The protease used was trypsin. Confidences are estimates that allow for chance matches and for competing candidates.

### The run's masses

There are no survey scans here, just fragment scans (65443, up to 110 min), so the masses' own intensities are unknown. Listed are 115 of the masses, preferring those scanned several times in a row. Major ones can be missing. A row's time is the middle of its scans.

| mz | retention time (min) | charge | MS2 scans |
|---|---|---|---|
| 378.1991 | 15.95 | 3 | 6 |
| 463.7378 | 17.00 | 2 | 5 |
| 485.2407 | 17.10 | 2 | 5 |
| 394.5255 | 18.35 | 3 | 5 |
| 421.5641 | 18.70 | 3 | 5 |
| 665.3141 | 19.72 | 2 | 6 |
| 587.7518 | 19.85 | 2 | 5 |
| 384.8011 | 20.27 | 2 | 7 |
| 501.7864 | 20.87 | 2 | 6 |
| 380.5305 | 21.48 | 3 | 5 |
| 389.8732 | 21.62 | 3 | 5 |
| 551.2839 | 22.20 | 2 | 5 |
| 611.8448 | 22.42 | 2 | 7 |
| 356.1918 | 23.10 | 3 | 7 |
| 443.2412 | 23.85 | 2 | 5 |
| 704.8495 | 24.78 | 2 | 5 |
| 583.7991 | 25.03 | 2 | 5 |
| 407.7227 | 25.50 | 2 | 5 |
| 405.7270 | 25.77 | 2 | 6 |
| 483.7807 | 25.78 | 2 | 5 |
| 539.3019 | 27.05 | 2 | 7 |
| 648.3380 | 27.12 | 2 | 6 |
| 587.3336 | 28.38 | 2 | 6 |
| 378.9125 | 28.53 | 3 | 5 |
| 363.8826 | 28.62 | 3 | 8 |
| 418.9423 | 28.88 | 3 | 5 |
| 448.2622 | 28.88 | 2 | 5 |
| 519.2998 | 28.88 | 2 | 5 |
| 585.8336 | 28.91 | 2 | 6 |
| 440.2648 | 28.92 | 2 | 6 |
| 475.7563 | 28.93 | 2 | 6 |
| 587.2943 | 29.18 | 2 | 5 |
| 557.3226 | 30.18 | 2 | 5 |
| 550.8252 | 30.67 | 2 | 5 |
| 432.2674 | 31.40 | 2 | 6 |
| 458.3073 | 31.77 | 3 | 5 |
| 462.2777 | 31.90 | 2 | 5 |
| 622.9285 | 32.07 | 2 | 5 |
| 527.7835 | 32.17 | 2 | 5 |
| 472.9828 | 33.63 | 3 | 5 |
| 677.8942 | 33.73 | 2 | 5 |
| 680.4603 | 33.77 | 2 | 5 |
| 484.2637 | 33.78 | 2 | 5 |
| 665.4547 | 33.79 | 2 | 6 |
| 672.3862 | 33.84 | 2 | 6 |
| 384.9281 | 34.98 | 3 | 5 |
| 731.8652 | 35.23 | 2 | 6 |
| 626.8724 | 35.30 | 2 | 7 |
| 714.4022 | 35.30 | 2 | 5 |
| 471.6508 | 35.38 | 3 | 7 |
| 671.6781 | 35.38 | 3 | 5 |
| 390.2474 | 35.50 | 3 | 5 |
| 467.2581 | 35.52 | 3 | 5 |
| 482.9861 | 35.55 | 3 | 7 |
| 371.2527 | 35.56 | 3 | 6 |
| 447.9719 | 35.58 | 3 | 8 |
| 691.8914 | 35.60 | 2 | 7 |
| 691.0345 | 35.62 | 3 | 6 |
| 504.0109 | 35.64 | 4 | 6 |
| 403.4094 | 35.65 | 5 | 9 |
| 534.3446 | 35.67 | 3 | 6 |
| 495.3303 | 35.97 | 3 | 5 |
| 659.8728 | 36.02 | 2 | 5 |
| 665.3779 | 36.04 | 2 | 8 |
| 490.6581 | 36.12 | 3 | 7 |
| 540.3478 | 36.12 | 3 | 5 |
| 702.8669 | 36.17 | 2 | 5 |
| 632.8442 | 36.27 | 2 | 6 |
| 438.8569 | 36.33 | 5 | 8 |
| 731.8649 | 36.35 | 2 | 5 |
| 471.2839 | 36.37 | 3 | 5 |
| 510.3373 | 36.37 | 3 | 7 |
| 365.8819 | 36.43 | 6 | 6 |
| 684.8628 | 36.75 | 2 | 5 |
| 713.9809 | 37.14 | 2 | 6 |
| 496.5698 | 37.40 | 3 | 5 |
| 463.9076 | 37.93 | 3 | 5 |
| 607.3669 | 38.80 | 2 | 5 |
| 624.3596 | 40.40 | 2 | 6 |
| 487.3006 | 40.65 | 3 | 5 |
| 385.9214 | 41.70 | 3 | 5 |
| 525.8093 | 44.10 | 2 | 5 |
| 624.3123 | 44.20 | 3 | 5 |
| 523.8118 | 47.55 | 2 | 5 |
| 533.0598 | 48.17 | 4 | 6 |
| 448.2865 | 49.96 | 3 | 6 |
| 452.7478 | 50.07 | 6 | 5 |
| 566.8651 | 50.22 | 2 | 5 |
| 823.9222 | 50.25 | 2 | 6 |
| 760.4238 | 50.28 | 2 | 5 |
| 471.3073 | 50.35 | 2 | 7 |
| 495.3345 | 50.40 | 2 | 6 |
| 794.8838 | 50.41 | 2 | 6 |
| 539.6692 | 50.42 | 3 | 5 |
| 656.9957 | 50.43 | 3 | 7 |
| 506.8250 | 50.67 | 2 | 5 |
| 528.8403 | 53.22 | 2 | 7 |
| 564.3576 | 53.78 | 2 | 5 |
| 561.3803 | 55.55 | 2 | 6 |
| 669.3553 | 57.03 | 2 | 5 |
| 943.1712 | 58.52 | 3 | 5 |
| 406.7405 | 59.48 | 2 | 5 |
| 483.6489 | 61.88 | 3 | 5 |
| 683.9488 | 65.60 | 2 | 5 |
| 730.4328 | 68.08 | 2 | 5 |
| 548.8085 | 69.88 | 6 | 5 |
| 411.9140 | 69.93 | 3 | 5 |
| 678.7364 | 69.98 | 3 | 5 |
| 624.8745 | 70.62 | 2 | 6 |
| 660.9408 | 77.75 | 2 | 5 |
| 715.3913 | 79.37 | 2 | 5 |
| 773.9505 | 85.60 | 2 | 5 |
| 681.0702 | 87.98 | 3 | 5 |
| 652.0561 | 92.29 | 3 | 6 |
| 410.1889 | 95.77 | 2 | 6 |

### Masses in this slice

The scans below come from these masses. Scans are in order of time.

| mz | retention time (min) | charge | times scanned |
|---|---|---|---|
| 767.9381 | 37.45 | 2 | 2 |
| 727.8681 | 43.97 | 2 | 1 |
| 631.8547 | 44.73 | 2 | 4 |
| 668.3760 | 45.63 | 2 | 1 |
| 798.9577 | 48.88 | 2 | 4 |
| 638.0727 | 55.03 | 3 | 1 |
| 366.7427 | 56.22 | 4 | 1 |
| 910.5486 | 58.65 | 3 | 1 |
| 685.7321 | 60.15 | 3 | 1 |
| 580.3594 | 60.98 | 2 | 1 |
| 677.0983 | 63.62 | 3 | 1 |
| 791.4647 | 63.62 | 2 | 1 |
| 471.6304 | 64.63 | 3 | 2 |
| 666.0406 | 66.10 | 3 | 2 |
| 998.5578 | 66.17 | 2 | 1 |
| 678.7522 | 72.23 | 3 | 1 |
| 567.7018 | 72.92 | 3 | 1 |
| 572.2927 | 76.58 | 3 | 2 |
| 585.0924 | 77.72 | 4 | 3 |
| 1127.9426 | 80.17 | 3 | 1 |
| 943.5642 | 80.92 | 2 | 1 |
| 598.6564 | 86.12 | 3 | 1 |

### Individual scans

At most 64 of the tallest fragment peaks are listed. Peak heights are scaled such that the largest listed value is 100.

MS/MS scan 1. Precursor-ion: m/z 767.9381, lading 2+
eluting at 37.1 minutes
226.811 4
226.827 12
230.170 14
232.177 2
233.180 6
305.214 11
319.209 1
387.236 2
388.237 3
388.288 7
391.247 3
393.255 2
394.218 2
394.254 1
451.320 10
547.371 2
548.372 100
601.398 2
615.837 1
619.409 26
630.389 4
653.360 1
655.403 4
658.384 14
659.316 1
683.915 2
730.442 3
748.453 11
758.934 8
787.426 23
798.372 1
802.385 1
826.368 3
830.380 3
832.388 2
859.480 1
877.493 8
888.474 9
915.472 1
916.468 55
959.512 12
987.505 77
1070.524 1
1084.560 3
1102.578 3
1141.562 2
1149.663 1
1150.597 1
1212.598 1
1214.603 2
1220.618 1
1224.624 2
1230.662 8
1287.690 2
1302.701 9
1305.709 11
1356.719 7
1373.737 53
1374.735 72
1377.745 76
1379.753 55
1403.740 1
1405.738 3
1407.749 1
Marked peaks: none made
Peptide call: none found

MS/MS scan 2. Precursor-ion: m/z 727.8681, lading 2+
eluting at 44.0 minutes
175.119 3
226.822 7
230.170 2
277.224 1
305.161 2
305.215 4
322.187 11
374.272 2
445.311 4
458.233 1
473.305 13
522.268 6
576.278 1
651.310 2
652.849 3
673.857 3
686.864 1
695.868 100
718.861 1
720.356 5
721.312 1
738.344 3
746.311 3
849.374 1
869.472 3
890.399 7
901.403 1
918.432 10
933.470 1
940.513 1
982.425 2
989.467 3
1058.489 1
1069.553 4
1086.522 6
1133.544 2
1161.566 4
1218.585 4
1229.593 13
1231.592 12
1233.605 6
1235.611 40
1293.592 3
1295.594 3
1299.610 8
Marked peaks: y1 +R = 175.12, y2 +F = 322.19, y4 +AE = 522.27, y5 +E = 651.31, y6 +S = 738.34, y8 +PM[+15.9949] = 982.43, b2 +[+304.2071]-PA = 473.31, b6 = 933.47, b8 +AE = 1133.54, y2-NH3 = 305.16, y6-NH3 = 721.31, y8-CH4SO = 918.43, y9-CH4SO = 989.47, b6-CH4SO = 869.47, b7-CH4SO = 940.51, b8-CH4SO = 1069.55, a1 = 374.27, a2 = 445.31, prec-CH4SO^2+ = 695.87, prec-H2O^2+ = 718.86, tag ion = 305.22
Peptide call: [+304.2071]-PAPM[+15.9949]SEAEFR - 85%; else [+304.2071]-PAP[+15.9949]MSEAEFR - 10%

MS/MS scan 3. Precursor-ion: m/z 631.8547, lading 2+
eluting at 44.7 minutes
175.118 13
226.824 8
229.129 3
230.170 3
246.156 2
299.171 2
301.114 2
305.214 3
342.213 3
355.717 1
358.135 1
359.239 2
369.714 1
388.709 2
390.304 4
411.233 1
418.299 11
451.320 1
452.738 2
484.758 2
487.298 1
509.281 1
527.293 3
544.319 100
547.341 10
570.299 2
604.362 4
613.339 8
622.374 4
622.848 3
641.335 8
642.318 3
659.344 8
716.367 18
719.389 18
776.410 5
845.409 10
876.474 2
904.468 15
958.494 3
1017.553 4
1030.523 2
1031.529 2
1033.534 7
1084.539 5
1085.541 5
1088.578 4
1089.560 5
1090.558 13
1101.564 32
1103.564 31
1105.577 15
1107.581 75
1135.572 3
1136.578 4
Marked peaks: y1 +R = 175.12, y2 +A = 246.16, y3 +L = 359.24, y4 +Q = 487.30, y5 +G = 544.32, y6 +N[+0.9840] = 659.34, y7 +G = 716.37, y8 +E = 845.41, b1 +[+304.2071]-L = 418.30, b2 +E = 547.34, b3 +G = 604.36, b4 +N[+0.9840] = 719.39, b5 +G = 776.41, b6 +Q = 904.47, b7 +L = 1017.55, b8 +A = 1088.58, y2-NH3 = 229.13, y3-NH3 = 342.21, y5-NH3 = 527.29, y6-NH3 = 642.32, a1 = 390.30, a6 = 876.47, prec-H2O^2+ = 622.85, int(GQL) = 299.17, int(N[+0.9840]GQ) = 301.11, int(GN[+0.9840]GQ) = 358.14, tag ion = 305.21
Peptide call: [+304.2071]-LEGN[+0.9840]GQLAR - 99%

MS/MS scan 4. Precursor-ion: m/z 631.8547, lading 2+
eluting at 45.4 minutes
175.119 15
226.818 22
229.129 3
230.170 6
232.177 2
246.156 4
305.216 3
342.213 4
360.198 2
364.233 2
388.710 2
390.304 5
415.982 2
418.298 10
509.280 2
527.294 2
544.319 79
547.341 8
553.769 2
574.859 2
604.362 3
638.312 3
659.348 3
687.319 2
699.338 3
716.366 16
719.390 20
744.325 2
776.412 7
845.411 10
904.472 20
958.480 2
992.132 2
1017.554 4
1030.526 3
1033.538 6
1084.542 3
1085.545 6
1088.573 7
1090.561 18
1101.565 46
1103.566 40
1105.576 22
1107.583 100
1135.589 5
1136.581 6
The same precursor as scan 3. Shared peaks include scan 3's b6, b7, y1, y2, y5, y6, y7 and y8.
Marked peaks: y1 +R = 175.12, y2 +A = 246.16, y5 +GQL = 544.32, y6 +N[+0.9840] = 659.35, y7 +G = 716.37, y8 +E = 845.41, b1 +[+304.2071]-L = 418.30, b2 +E = 547.34, b3 +G = 604.36, b4 +N[+0.9840] = 719.39, b5 +G = 776.41, b6 +Q = 904.47, b7 +L = 1017.55, y2-NH3 = 229.13, y3-NH3 = 342.21, y5-NH3 = 527.29, y7-NH3 = 699.34, a1 = 390.30, tag ion = 305.22
Peptide call: [+304.2071]-LEGN[+0.9840]GQLAR - 99%

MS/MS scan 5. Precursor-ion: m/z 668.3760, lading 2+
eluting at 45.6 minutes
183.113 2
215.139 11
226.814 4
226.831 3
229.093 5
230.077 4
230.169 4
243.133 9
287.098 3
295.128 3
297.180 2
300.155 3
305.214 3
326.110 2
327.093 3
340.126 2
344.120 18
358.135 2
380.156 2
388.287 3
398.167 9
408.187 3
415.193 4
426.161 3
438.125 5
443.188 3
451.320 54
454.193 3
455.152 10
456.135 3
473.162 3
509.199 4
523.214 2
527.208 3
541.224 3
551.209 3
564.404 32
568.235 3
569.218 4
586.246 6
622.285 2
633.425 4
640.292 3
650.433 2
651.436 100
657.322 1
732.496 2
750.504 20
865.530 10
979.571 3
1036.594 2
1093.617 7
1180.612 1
Marked peaks: y1 +K[+304.2071] = 451.32, y2 +L = 564.40, y3 +S = 651.44, y4 +V = 750.50, y5 +D = 865.53, y6 +N = 979.57, y7 +G = 1036.59, y8 +G = 1093.62, b2 +LE = 243.13, b3 +G = 300.16, b6 +GND = 586.25, y3-H2O = 633.43, y4-H2O = 732.50, b5-NH3 = 454.19, b6-H2O = 568.24, b6-NH3 = 569.22, a2 = 215.14, int(GGN) = 229.09, int(ND) = 230.08, int(GND) = 287.10, int(GGND) = 344.12, int(EGGN) = 358.14, tag ion = 305.21
Peptide call: LEGGNDVSLK[+304.2071] - 99%

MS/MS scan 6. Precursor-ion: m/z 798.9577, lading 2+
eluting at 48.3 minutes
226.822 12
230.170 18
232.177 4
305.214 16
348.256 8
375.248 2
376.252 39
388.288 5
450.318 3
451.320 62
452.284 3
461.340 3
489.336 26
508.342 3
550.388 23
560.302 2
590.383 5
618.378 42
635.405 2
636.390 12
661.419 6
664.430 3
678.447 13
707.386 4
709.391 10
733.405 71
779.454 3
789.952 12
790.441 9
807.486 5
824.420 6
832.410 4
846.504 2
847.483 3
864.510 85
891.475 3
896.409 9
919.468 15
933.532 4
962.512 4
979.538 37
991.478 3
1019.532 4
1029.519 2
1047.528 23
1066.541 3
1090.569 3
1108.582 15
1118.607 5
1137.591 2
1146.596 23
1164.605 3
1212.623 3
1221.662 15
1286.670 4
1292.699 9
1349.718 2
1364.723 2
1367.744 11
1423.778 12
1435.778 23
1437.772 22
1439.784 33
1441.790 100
Marked peaks: y1 +K[+304.2071] = 451.32, y2 +V = 550.39, y3 +Q = 678.45, y4 +E = 807.49, y5 +G = 864.51, y6 +N[+0.9840] = 979.54, y7 +E = 1108.58, y8 +L = 1221.66, b1 +[+304.2071]-A = 376.25, b2 +L = 489.34, b3 +E = 618.38, b4 +N[+0.9840] = 733.41, b6 +GE = 919.47, b7 +Q = 1047.53, b8 +V = 1146.60, y3-NH3 = 661.42, y5-H2O = 846.50, y5-NH3 = 847.48, y6-NH3 = 962.51, y7-H2O = 1090.57, b7-H2O = 1029.52, a1 = 348.26, a2 = 461.34, a3 = 590.38, a6 = 891.48, a7 = 1019.53, a8 = 1118.61, prec-H2O^2+ = 789.95, tag ion = 305.21
Peptide call: [+304.2071]-ALEN[+0.9840]GEQVK[+304.2071] - 99%

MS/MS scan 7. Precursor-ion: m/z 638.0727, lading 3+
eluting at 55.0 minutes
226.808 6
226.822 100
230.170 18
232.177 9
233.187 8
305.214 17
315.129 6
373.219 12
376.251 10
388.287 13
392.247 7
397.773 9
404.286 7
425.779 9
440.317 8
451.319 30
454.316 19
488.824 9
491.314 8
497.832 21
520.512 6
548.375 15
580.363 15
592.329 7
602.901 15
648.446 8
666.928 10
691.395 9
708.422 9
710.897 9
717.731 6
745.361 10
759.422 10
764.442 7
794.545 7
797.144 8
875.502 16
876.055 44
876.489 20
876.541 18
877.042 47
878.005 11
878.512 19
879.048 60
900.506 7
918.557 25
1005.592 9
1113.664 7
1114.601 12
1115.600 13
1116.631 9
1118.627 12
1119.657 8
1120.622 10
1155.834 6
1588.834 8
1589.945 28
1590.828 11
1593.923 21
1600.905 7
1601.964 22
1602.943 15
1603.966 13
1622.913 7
Marked peaks: y1 +K[+304.2071] = 451.32, y2 +E = 580.36, y3 +Q = 708.42, y5 +PL = 918.56, y6 +S = 1005.59, b2 +[+304.2071]-GK[+304.2071] = 794.55, b2^2+ = 397.77, b3^2+ +I = 454.32, b4^2+ +S = 497.83, b6^2+ +PL = 602.90, b7^2+ +Q = 666.93, y3-NH3 = 691.40, b4-H2O^2+ = 488.82, tag ion = 305.21
Peptide call: [+304.2071]-GK[+304.2071]ISPLQEK[+304.2071] - 99%

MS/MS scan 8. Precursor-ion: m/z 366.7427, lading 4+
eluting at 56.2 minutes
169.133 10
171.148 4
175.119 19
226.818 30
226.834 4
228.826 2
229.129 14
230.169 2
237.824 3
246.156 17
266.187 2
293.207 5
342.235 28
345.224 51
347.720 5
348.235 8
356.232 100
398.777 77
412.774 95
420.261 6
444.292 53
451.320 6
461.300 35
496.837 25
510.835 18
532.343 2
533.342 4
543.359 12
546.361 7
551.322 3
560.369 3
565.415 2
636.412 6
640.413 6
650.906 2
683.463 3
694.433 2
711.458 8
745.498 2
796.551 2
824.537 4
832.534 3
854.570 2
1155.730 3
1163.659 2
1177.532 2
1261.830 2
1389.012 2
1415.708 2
Marked peaks: y1 +R = 175.12, y2 +A = 246.16, y3 +V = 345.22, y4 +V = 444.29, y5 +V = 543.36, y6 +P = 640.41, b3 +[+304.2071]-RLH = 711.46, b3^2+ = 356.23, b3^3+ = 237.82, b4 +I = 824.54, b4^2+ = 412.77, b5^2+ +P = 461.30, b6^2+ +V = 510.84, b7^2+ +V = 560.37, y2-NH3 = 229.13, b3-NH3 = 694.43, b3-NH3^2+ = 347.72, b9-H2O^2+ = 636.41, a3 = 683.46, a4 = 796.55
Peptide call: [+304.2071]-RLHIPVVVAR - 99%

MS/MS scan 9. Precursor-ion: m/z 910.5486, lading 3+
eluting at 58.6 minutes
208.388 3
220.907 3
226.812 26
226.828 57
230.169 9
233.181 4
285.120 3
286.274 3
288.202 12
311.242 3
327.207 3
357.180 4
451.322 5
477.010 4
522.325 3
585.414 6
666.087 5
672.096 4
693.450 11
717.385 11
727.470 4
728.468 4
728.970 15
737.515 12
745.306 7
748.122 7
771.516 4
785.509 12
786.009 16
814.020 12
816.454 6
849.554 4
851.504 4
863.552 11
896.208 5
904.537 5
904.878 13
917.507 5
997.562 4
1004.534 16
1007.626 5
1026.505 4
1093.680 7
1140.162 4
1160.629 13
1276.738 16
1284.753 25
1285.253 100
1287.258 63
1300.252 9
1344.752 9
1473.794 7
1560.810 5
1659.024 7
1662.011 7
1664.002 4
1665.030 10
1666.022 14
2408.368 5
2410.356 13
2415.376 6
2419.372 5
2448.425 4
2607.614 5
Marked peaks: y2 +LR = 288.20, y7 = 717.39, y8 +V = 816.45, y9 +T = 917.51, y10 +S = 1004.53, y12 +GV = 1160.63, y14 +AL = 1344.75, y15 +E = 1473.79, y16 +S = 1560.81, b1 +[+304.2071]-K[+304.2071] = 737.52, b2^2+ +K[+304.2071] = 585.41, b4^2+ +SE = 693.45, b5^2+ +A = 728.97, b6^2+ +L = 785.51, b7^2+ +G = 814.02, b8^2+ +V = 863.55, prec-H2O^3+ = 904.54, prec-NH3^3+ = 904.88, b6^2+ isotope = 786.01
Peptide call: [+304.2071]-K[+304.2071]K[+304.2071]SEALGVSTVTAGAELR - 99%

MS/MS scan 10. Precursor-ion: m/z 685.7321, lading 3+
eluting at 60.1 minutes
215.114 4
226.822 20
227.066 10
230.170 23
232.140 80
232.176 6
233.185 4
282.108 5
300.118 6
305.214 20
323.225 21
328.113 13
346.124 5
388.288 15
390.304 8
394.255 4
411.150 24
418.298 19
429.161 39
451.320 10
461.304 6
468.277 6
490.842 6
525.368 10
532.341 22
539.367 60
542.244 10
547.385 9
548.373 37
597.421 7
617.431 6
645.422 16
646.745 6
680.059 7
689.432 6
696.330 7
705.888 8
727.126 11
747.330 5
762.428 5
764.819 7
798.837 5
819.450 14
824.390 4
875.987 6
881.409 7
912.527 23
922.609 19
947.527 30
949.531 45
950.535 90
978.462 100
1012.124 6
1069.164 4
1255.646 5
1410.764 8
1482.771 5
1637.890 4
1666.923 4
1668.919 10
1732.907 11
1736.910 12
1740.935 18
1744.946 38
Marked peaks: y2 +GR = 232.14, y6 = 696.33, y7 +Q = 824.39, y8 +G = 881.41, y9 +P = 978.46, y10 +K[+304.2071] = 1410.76, y10^2+ = 705.89, y11^2+ +I = 762.43, y12 +N = 1637.89, y12^2+ = 819.45, b1 +[+304.2071]-L = 418.30, b2 +N = 532.34, b3 +I = 645.42, b4^2+ +K[+304.2071] = 539.37, b11^2+ = 912.53, y2-NH3 = 215.11, a1 = 390.30, a3 = 617.43, prec-NH3^3+ = 680.06, tag ion = 305.21
Peptide call: [+304.2071]-LNIK[+304.2071]PGQTTFDGR - 99%

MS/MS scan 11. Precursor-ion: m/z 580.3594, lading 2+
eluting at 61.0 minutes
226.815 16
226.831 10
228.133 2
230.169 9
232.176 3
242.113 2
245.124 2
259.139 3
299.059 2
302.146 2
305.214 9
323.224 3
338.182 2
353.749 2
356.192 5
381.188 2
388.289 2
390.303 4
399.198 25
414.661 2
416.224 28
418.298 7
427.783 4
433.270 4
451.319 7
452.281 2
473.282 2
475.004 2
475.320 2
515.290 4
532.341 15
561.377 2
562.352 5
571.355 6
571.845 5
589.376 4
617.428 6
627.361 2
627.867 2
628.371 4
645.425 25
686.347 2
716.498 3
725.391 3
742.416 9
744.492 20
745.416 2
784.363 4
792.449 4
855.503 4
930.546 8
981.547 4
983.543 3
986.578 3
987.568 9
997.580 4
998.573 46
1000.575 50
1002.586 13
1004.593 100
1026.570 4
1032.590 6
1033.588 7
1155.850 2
Marked peaks: y4 = 416.22, y5 +V = 515.29, y6 +L = 628.37, y7 +N = 742.42, b1 +[+304.2071]-L = 418.30, b2 +N = 532.34, b3 +L = 645.43, b4 +V = 744.49, y2-NH3 = 245.12, y3-NH3 = 302.15, y4-NH3 = 399.20, y7-NH3 = 725.39, a1 = 390.30, a3 = 617.43, a4 = 716.50, prec-H2O^2+ = 571.36, prec-NH3^2+ = 571.85, int(PGS) = 242.11, tag ion = 305.21
Peptide call: [+304.2071]-LNLVPGSR - 95%

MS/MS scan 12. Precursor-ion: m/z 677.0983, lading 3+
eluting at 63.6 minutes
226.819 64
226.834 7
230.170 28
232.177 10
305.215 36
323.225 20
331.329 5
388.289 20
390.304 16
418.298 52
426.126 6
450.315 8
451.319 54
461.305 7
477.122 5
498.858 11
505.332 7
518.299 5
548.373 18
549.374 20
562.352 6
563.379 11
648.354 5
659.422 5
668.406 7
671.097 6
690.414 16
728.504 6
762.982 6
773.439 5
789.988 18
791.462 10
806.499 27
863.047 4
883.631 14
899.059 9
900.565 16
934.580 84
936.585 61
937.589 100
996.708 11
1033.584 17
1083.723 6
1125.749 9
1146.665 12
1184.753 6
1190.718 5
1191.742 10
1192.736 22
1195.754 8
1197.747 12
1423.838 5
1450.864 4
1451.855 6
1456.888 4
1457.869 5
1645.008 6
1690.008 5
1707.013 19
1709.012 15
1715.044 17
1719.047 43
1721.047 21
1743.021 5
Marked peaks: y1 +K[+304.2071] = 451.32, y2 +K[+304.2071] = 883.63, y3 +L = 996.71, y3^2+ = 498.86, y4 +E = 1125.75, y4^2+ = 563.38, y8^2+ = 762.98, y9^2+ +S = 806.50, b1 +[+304.2071]-L = 418.30, b2 +S = 505.33, b3 +G = 562.35, b4 +Q = 690.41, b5 +T = 791.46, b7 +LE = 1033.58, b8 +L = 1146.67, b9^2+ +K[+304.2071] = 789.99, b5-H2O = 773.44, a1 = 390.30, prec-H2O^3+ = 671.10, tag ion = 305.22
Peptide call: [+304.2071]-LSGQTLELK[+304.2071]K[+304.2071] - 99%

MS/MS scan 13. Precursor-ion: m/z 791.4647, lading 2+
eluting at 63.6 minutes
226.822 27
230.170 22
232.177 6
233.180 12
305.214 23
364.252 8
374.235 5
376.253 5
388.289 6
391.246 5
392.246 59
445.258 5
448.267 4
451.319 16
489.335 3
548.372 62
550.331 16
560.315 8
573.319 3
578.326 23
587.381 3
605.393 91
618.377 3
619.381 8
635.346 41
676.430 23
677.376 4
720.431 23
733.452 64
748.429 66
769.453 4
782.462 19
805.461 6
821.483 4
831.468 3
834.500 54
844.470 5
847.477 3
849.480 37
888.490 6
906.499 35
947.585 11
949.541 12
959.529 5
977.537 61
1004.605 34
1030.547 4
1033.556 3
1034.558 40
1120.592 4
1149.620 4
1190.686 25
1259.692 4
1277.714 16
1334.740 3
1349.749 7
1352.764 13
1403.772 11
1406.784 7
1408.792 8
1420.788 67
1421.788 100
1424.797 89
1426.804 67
Marked peaks: y1 +K[+304.2071] = 451.32, y2 +P = 548.37, y3 +G = 605.39, y4 +A = 676.43, y5 +G = 733.45, y6 +T = 834.50, y7 +L = 947.59, y8 +G = 1004.61, y9 +W = 1190.69, b1 +[+304.2071]-S = 392.25, b2 +W = 578.33, b3 +G = 635.35, b4 +L = 748.43, b5 +T = 849.48, b6 +G = 906.50, b7 +A = 977.54, b8 +G = 1034.56, y3-H2O = 587.38, b2-H2O = 560.32, b5-H2O = 831.47, b6-H2O = 888.49, b7-H2O = 959.53, a1 = 364.25, a2 = 550.33, a4 = 720.43, a5 = 821.48, a7 = 949.54, prec-H2O^2+ = 782.46, tag ion = 305.21
Peptide call: [+304.2071]-SWGLTGAGPK[+304.2071] - 99%

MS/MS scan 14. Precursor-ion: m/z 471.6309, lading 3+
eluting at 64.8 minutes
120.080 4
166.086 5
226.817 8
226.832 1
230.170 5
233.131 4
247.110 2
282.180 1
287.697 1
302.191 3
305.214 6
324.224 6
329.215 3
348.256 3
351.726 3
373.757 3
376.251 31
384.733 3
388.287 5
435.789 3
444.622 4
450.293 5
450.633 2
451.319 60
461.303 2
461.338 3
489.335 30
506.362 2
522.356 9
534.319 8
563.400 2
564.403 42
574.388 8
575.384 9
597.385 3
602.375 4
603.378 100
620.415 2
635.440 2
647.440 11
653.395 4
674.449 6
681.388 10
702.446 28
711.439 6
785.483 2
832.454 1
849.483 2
Marked peaks: y1 +K[+304.2071] = 451.32, y2 +L = 564.40, y3 +M[+15.9949] = 711.44, b1 +[+304.2071]-A = 376.25, b2 +L = 489.34, b3 +N = 603.38, b4 +V = 702.45, b5 +M[+15.9949] = 849.48, y3-CH4SO = 647.44, b5-CH4SO = 785.48, b5-NH3 = 832.45, a1 = 348.26, a2 = 461.34, a3 = 575.38, a4 = 674.45, int(VM[+15.9949]) = 247.11, tag ion = 305.21
Peptide call: [+304.2071]-ALNVM[+15.9949]LK[+304.2071] - 99%

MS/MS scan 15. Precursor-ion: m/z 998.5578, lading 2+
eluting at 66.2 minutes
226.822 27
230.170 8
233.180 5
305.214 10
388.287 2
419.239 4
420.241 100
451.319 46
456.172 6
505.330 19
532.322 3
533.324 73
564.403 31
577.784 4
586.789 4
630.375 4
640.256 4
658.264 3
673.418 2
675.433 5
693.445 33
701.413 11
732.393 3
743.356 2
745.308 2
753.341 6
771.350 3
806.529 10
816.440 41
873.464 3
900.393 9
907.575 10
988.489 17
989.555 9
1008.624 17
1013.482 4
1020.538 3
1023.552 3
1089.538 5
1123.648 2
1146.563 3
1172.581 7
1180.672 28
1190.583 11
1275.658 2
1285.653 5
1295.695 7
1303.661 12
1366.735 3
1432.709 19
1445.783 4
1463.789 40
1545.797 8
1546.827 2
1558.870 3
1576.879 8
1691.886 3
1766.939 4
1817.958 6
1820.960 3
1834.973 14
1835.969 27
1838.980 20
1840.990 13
Marked peaks: y1 +K[+304.2071] = 451.32, y2 +I = 564.40, y3 +E = 693.45, y4 +I = 806.53, y5 +T = 907.58, y6 +T = 1008.62, y7 +D = 1123.65, y8 +G = 1180.67, y9 +D = 1295.70, y10 +A = 1366.74, y11 +P = 1463.79, y11^2+ = 732.39, y12 +I = 1576.88, b1 +[+304.2071]-D = 420.24, b2 +I = 533.32, b3 +P = 630.38, b4 +A = 701.41, b5 +D = 816.44, b6 +G = 873.46, b7 +D = 988.49, b8 +T = 1089.54, b9 +T = 1190.58, b10 +I = 1303.66, b11 +E = 1432.71, b12 +I = 1545.80, y3-H2O = 675.43, y11-H2O = 1445.78, y12-H2O = 1558.87, b9-H2O = 1172.58, b10-H2O = 1285.65, a2 = 505.33, a4 = 673.42, prec-H2O^2+ = 989.56, int(PADGD) = 456.17, tag ion = 305.21
Peptide call: [+304.2071]-DIPADGDTTIEIK[+304.2071] - 99%

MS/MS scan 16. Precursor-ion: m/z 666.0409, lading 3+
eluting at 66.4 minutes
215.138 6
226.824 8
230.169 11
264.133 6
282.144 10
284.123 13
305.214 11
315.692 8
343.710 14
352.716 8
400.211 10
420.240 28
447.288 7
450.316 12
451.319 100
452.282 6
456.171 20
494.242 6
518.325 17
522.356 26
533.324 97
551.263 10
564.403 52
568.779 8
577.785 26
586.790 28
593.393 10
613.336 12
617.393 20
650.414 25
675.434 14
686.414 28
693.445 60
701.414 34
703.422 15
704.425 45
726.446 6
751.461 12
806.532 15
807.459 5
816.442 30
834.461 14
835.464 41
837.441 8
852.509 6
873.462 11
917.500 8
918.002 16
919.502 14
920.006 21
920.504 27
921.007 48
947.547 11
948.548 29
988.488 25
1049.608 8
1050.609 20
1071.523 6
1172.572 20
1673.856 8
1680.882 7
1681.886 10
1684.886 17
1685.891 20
Same neutral mass as scan 15, at another charge and at about the same time. Shared peaks include scan 15's b4, b5, b6, b7, y1, y2, y3 and y4.
Marked peaks: y1 +K[+304.2071] = 451.32, y2 +I = 564.40, y3 +E = 693.45, y4 +I = 806.53, b1 +[+304.2071]-D = 420.24, b2 +I = 533.32, b4 +PA = 701.41, b5 +D = 816.44, b6 +G = 873.46, b7 +D = 988.49, y3-H2O = 675.43, b8-H2O = 1071.52, b9-H2O = 1172.57, int(PAD) = 284.12, int(PADGD) = 456.17, tag ion = 305.21
Peptide call: [+304.2071]-DIPADGDTTIEIK[+304.2071] - 99%
Likely interfering peptide: [+304.2071]-AAAVSMIPTTTGAAK[+304.2071] [z=3] - b2 = 447.29, b3 = 518.33, y2 = 522.36, y3 = 593.39, b4 = 617.39, y4 = 650.41, b5 = 704.43, y5 = 751.46, b6 = 835.46, y6 = 852.51, b7 = 948.55, y8 = 1050.61

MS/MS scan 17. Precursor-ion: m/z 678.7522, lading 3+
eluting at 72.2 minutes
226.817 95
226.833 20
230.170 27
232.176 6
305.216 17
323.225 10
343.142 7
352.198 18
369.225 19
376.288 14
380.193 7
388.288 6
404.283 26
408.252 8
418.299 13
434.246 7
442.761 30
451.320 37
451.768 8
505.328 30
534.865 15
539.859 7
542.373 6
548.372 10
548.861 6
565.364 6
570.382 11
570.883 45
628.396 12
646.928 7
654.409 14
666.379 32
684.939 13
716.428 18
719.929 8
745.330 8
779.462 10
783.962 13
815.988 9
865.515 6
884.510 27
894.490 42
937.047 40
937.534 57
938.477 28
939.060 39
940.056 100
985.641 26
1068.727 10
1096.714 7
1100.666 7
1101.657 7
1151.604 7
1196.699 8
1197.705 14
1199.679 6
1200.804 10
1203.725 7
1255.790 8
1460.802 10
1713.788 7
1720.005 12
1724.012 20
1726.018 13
Marked peaks: y1 +K[+304.2071] = 451.32, y4^2+ +ISK[+304.2071] = 542.37, y5^2+ +G = 570.88, y6 +N[+0.9840] = 1255.79, y6^2+ = 628.40, y7^2+ +L = 684.94, y9^2+ +FD = 815.99, b1 +[+304.2071]-V = 404.28, b3 +FD = 666.38, b4 +L = 779.46, b5 +N[+0.9840] = 894.49, b9-NH3^2+ = 783.96, a1 = 376.29, tag ion = 305.22
Peptide call: [+304.2071]-VFDLN[+0.9840]GISK[+304.2071]K[+304.2071] - 99%

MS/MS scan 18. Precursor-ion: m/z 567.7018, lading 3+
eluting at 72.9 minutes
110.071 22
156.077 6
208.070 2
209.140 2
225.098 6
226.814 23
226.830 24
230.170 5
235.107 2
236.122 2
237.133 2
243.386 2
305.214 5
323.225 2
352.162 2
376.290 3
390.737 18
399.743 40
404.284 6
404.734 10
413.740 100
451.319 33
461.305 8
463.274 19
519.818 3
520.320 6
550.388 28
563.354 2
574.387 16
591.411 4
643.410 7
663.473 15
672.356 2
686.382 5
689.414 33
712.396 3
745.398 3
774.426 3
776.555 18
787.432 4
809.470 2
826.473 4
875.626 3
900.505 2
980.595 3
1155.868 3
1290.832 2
Marked peaks: y1 +K[+304.2071] = 451.32, y2 +V = 550.39, y3 +L = 663.47, y4 +L = 776.56, y5 +V = 875.63, b1 +[+304.2071]-V = 404.28, b2 +G = 461.31, b3 +L = 574.39, b4 +D = 689.41, b5 +H = 826.47, b5^2+ = 413.74, b6^2+ +V = 463.27, b7^2+ +L = 519.82, b5-H2O^2+ = 404.73, a1 = 376.29, int(HV-CO) = 209.14, int(HV) = 237.13, int(DHV) = 352.16, H immonium = 110.07, tag ion = 305.21
Peptide call: [+304.2071]-VGLDHVLLVK[+304.2071] - 99%

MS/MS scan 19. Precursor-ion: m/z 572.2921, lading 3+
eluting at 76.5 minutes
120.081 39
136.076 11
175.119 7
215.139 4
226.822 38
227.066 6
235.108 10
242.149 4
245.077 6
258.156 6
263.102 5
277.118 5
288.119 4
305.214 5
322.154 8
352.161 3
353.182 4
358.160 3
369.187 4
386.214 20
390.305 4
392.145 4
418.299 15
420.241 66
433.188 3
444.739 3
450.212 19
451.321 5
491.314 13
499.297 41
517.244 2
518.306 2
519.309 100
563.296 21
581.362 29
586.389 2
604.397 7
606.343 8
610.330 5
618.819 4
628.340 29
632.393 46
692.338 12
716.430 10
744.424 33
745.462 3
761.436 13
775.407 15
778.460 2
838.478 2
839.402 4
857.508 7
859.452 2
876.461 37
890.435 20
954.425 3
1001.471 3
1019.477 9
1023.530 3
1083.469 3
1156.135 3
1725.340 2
Marked peaks: y1 +R = 175.12, y2 +M[+15.9949] = 322.15, y3 +Q = 450.21, y4 +I = 563.30, y5 +E = 692.34, y6 +F = 839.40, y7 +D = 954.43, y8 +E = 1083.47, b1 +[+304.2071]-D = 420.24, b2 +V = 519.31, b3 +L = 632.39, b4 +E = 761.44, b5 +D = 876.46, b6 +F = 1023.53, y2-CH4SO = 258.16, y3-CH4SO = 386.21, y3-NH3 = 433.19, y4-CH4SO = 499.30, y5-CH4SO = 628.34, y6-CH4SO = 775.41, y7-CH4SO = 890.44, y8-CH4SO = 1019.48, a2 = 491.31, a3 = 604.40, int(ED-H2O) = 227.07, int(DF-CO) = 235.11, int(IQ) = 242.15, int(ED) = 245.08, int(DF) = 263.10, int(FE) = 277.12, int(LED) = 358.16, int(EDF) = 392.15, F immonium = 120.08, tag ion = 305.21
Peptide call: [+304.2071]-DVLEDFEIQM[+15.9949]R - 99%

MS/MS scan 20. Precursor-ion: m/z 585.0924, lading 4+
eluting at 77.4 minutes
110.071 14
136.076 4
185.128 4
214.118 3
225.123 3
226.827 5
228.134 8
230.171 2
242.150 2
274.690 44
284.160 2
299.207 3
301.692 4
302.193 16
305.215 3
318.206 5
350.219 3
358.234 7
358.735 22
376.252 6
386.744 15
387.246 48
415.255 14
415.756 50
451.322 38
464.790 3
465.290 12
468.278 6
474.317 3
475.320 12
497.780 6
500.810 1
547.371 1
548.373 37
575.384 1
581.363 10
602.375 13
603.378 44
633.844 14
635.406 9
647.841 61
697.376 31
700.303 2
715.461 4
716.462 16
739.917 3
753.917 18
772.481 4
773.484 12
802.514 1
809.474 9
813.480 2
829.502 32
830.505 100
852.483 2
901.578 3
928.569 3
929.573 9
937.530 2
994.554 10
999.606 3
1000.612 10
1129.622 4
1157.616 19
Marked peaks: y1 +K[+304.2071] = 451.32, y2 +P = 548.37, y2^2+ = 274.69, y3 +S = 635.41, y3^2+ = 318.21, b1 +[+304.2071]-Y = 468.28, b2 +L = 581.36, b4 +LD = 809.47, b5 +Q = 937.53, b6 +G = 994.55, b7 +Y = 1157.62, b8^2+ +H = 647.84, b9^2+ +V = 697.38, b10^2+ +I = 753.92, y4-H2O = 716.46, y4-H2O^2+ = 358.74, a7 = 1129.62, int(PVS) = 284.16, int(HVI) = 350.22, H immonium = 110.07, Y immonium = 136.08, tag ion = 305.22
Peptide call: [+304.2071]-YLLDQGYHVIPVSPK[+304.2071] - 99%

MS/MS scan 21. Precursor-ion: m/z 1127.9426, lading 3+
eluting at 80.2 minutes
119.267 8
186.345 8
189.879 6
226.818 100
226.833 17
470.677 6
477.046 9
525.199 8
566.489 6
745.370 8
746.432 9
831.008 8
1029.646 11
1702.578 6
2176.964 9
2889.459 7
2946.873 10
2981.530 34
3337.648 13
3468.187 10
Marked peaks: none made
Peptide call: none found

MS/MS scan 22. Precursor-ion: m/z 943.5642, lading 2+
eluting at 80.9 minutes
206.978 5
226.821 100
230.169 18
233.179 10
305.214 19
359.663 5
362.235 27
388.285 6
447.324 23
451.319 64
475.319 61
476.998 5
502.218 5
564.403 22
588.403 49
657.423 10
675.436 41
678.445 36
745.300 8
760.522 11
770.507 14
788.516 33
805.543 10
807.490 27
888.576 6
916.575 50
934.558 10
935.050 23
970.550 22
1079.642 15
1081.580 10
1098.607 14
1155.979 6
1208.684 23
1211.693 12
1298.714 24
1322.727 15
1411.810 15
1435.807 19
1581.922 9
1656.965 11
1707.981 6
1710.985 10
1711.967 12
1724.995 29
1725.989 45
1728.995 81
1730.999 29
Marked peaks: y1 +K[+304.2071] = 451.32, y2 +L = 564.40, y3 +N = 678.45, y4 +E = 807.49, y5 +Y = 970.55, y6 +Q = 1098.61, y7 +L = 1211.69, y8 +S = 1298.71, y9 +L = 1411.81, b1 +[+304.2071]-G = 362.24, b2 +I = 475.32, b3 +L = 588.40, b4 +S = 675.44, b5 +L = 788.52, b6 +Q = 916.58, b7 +Y = 1079.64, b8 +E = 1208.68, b9 +N = 1322.73, b10 +L = 1435.81, y6-NH3 = 1081.58, b4-H2O = 657.42, b5-H2O = 770.51, a2 = 447.32, a5 = 760.52, a6 = 888.58, prec-H2O^2+ = 934.56, prec-NH3^2+ = 935.05, tag ion = 305.21
Peptide call: [+304.2071]-GILSLQYENLK[+304.2071] - 99%

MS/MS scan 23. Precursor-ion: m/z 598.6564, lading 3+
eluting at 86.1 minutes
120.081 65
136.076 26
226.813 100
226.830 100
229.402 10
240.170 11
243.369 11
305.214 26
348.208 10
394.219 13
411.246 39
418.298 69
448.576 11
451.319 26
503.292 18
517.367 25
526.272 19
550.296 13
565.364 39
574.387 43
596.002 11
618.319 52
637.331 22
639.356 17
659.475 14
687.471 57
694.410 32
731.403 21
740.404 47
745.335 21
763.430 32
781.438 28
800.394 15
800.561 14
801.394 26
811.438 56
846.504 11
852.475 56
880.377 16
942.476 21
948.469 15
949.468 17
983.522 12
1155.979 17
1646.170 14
Marked peaks: y3 +HVR = 411.25, y4 +D = 526.27, y5 +L = 639.36, y6 +T = 740.40, y7 +A = 811.44, y8 +M = 942.48, b1 +[+304.2071]-I = 418.30, b2 +F = 565.36, b3 +E = 694.41, b4 +S = 781.44, b5 +A = 852.48, b6 +M = 983.52, y3-NH3 = 394.22, b4-H2O = 763.43, F immonium = 120.08, tag ion = 305.21
Peptide call: [+304.2071]-IFESAMATLDHVR - 99%
Likely interfering peptide: [+304.2071]-NMSYFLISELNR [z=3] - b2 = 550.30, y5 = 618.32, b3 = 637.33, y6 = 731.40, b4 = 800.39

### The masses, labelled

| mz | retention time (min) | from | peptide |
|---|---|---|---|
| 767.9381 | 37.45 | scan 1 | unknown |
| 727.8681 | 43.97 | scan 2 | [+304.2071]-PAPM[+15.9949]SEAEFR (site uncertain) |
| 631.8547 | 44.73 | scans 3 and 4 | [+304.2071]-LEGN[+0.9840]GQLAR |
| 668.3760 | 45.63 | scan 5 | LEGGNDVSLK[+304.2071] |
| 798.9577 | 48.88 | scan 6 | [+304.2071]-ALEN[+0.9840]GEQVK[+304.2071] |
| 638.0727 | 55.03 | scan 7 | [+304.2071]-GK[+304.2071]ISPLQEK[+304.2071] |
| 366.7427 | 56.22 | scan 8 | [+304.2071]-RLHIPVVVAR |
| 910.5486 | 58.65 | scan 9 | [+304.2071]-K[+304.2071]K[+304.2071]SEALGVSTVTAGAELR |
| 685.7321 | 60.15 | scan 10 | [+304.2071]-LNIK[+304.2071]PGQTTFDGR |
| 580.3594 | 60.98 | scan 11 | [+304.2071]-LNLVPGSR |
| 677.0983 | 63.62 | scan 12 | [+304.2071]-LSGQTLELK[+304.2071]K[+304.2071] |
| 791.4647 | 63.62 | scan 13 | [+304.2071]-SWGLTGAGPK[+304.2071] |
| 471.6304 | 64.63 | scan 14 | [+304.2071]-ALNVM[+15.9949]LK[+304.2071] |
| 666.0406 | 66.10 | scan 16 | [+304.2071]-DIPADGDTTIEIK[+304.2071] |
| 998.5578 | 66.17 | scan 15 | [+304.2071]-DIPADGDTTIEIK[+304.2071] |
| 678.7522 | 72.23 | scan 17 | [+304.2071]-VFDLN[+0.9840]GISK[+304.2071]K[+304.2071] |
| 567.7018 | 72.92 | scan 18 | [+304.2071]-VGLDHVLLVK[+304.2071] |
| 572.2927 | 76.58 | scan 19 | [+304.2071]-DVLEDFEIQM[+15.9949]R |
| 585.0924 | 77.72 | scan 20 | [+304.2071]-YLLDQGYHVIPVSPK[+304.2071] |
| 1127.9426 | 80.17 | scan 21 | unknown |
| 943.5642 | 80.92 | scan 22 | [+304.2071]-GILSLQYENLK[+304.2071] |
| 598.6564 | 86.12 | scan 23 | [+304.2071]-IFESAMATLDHVR |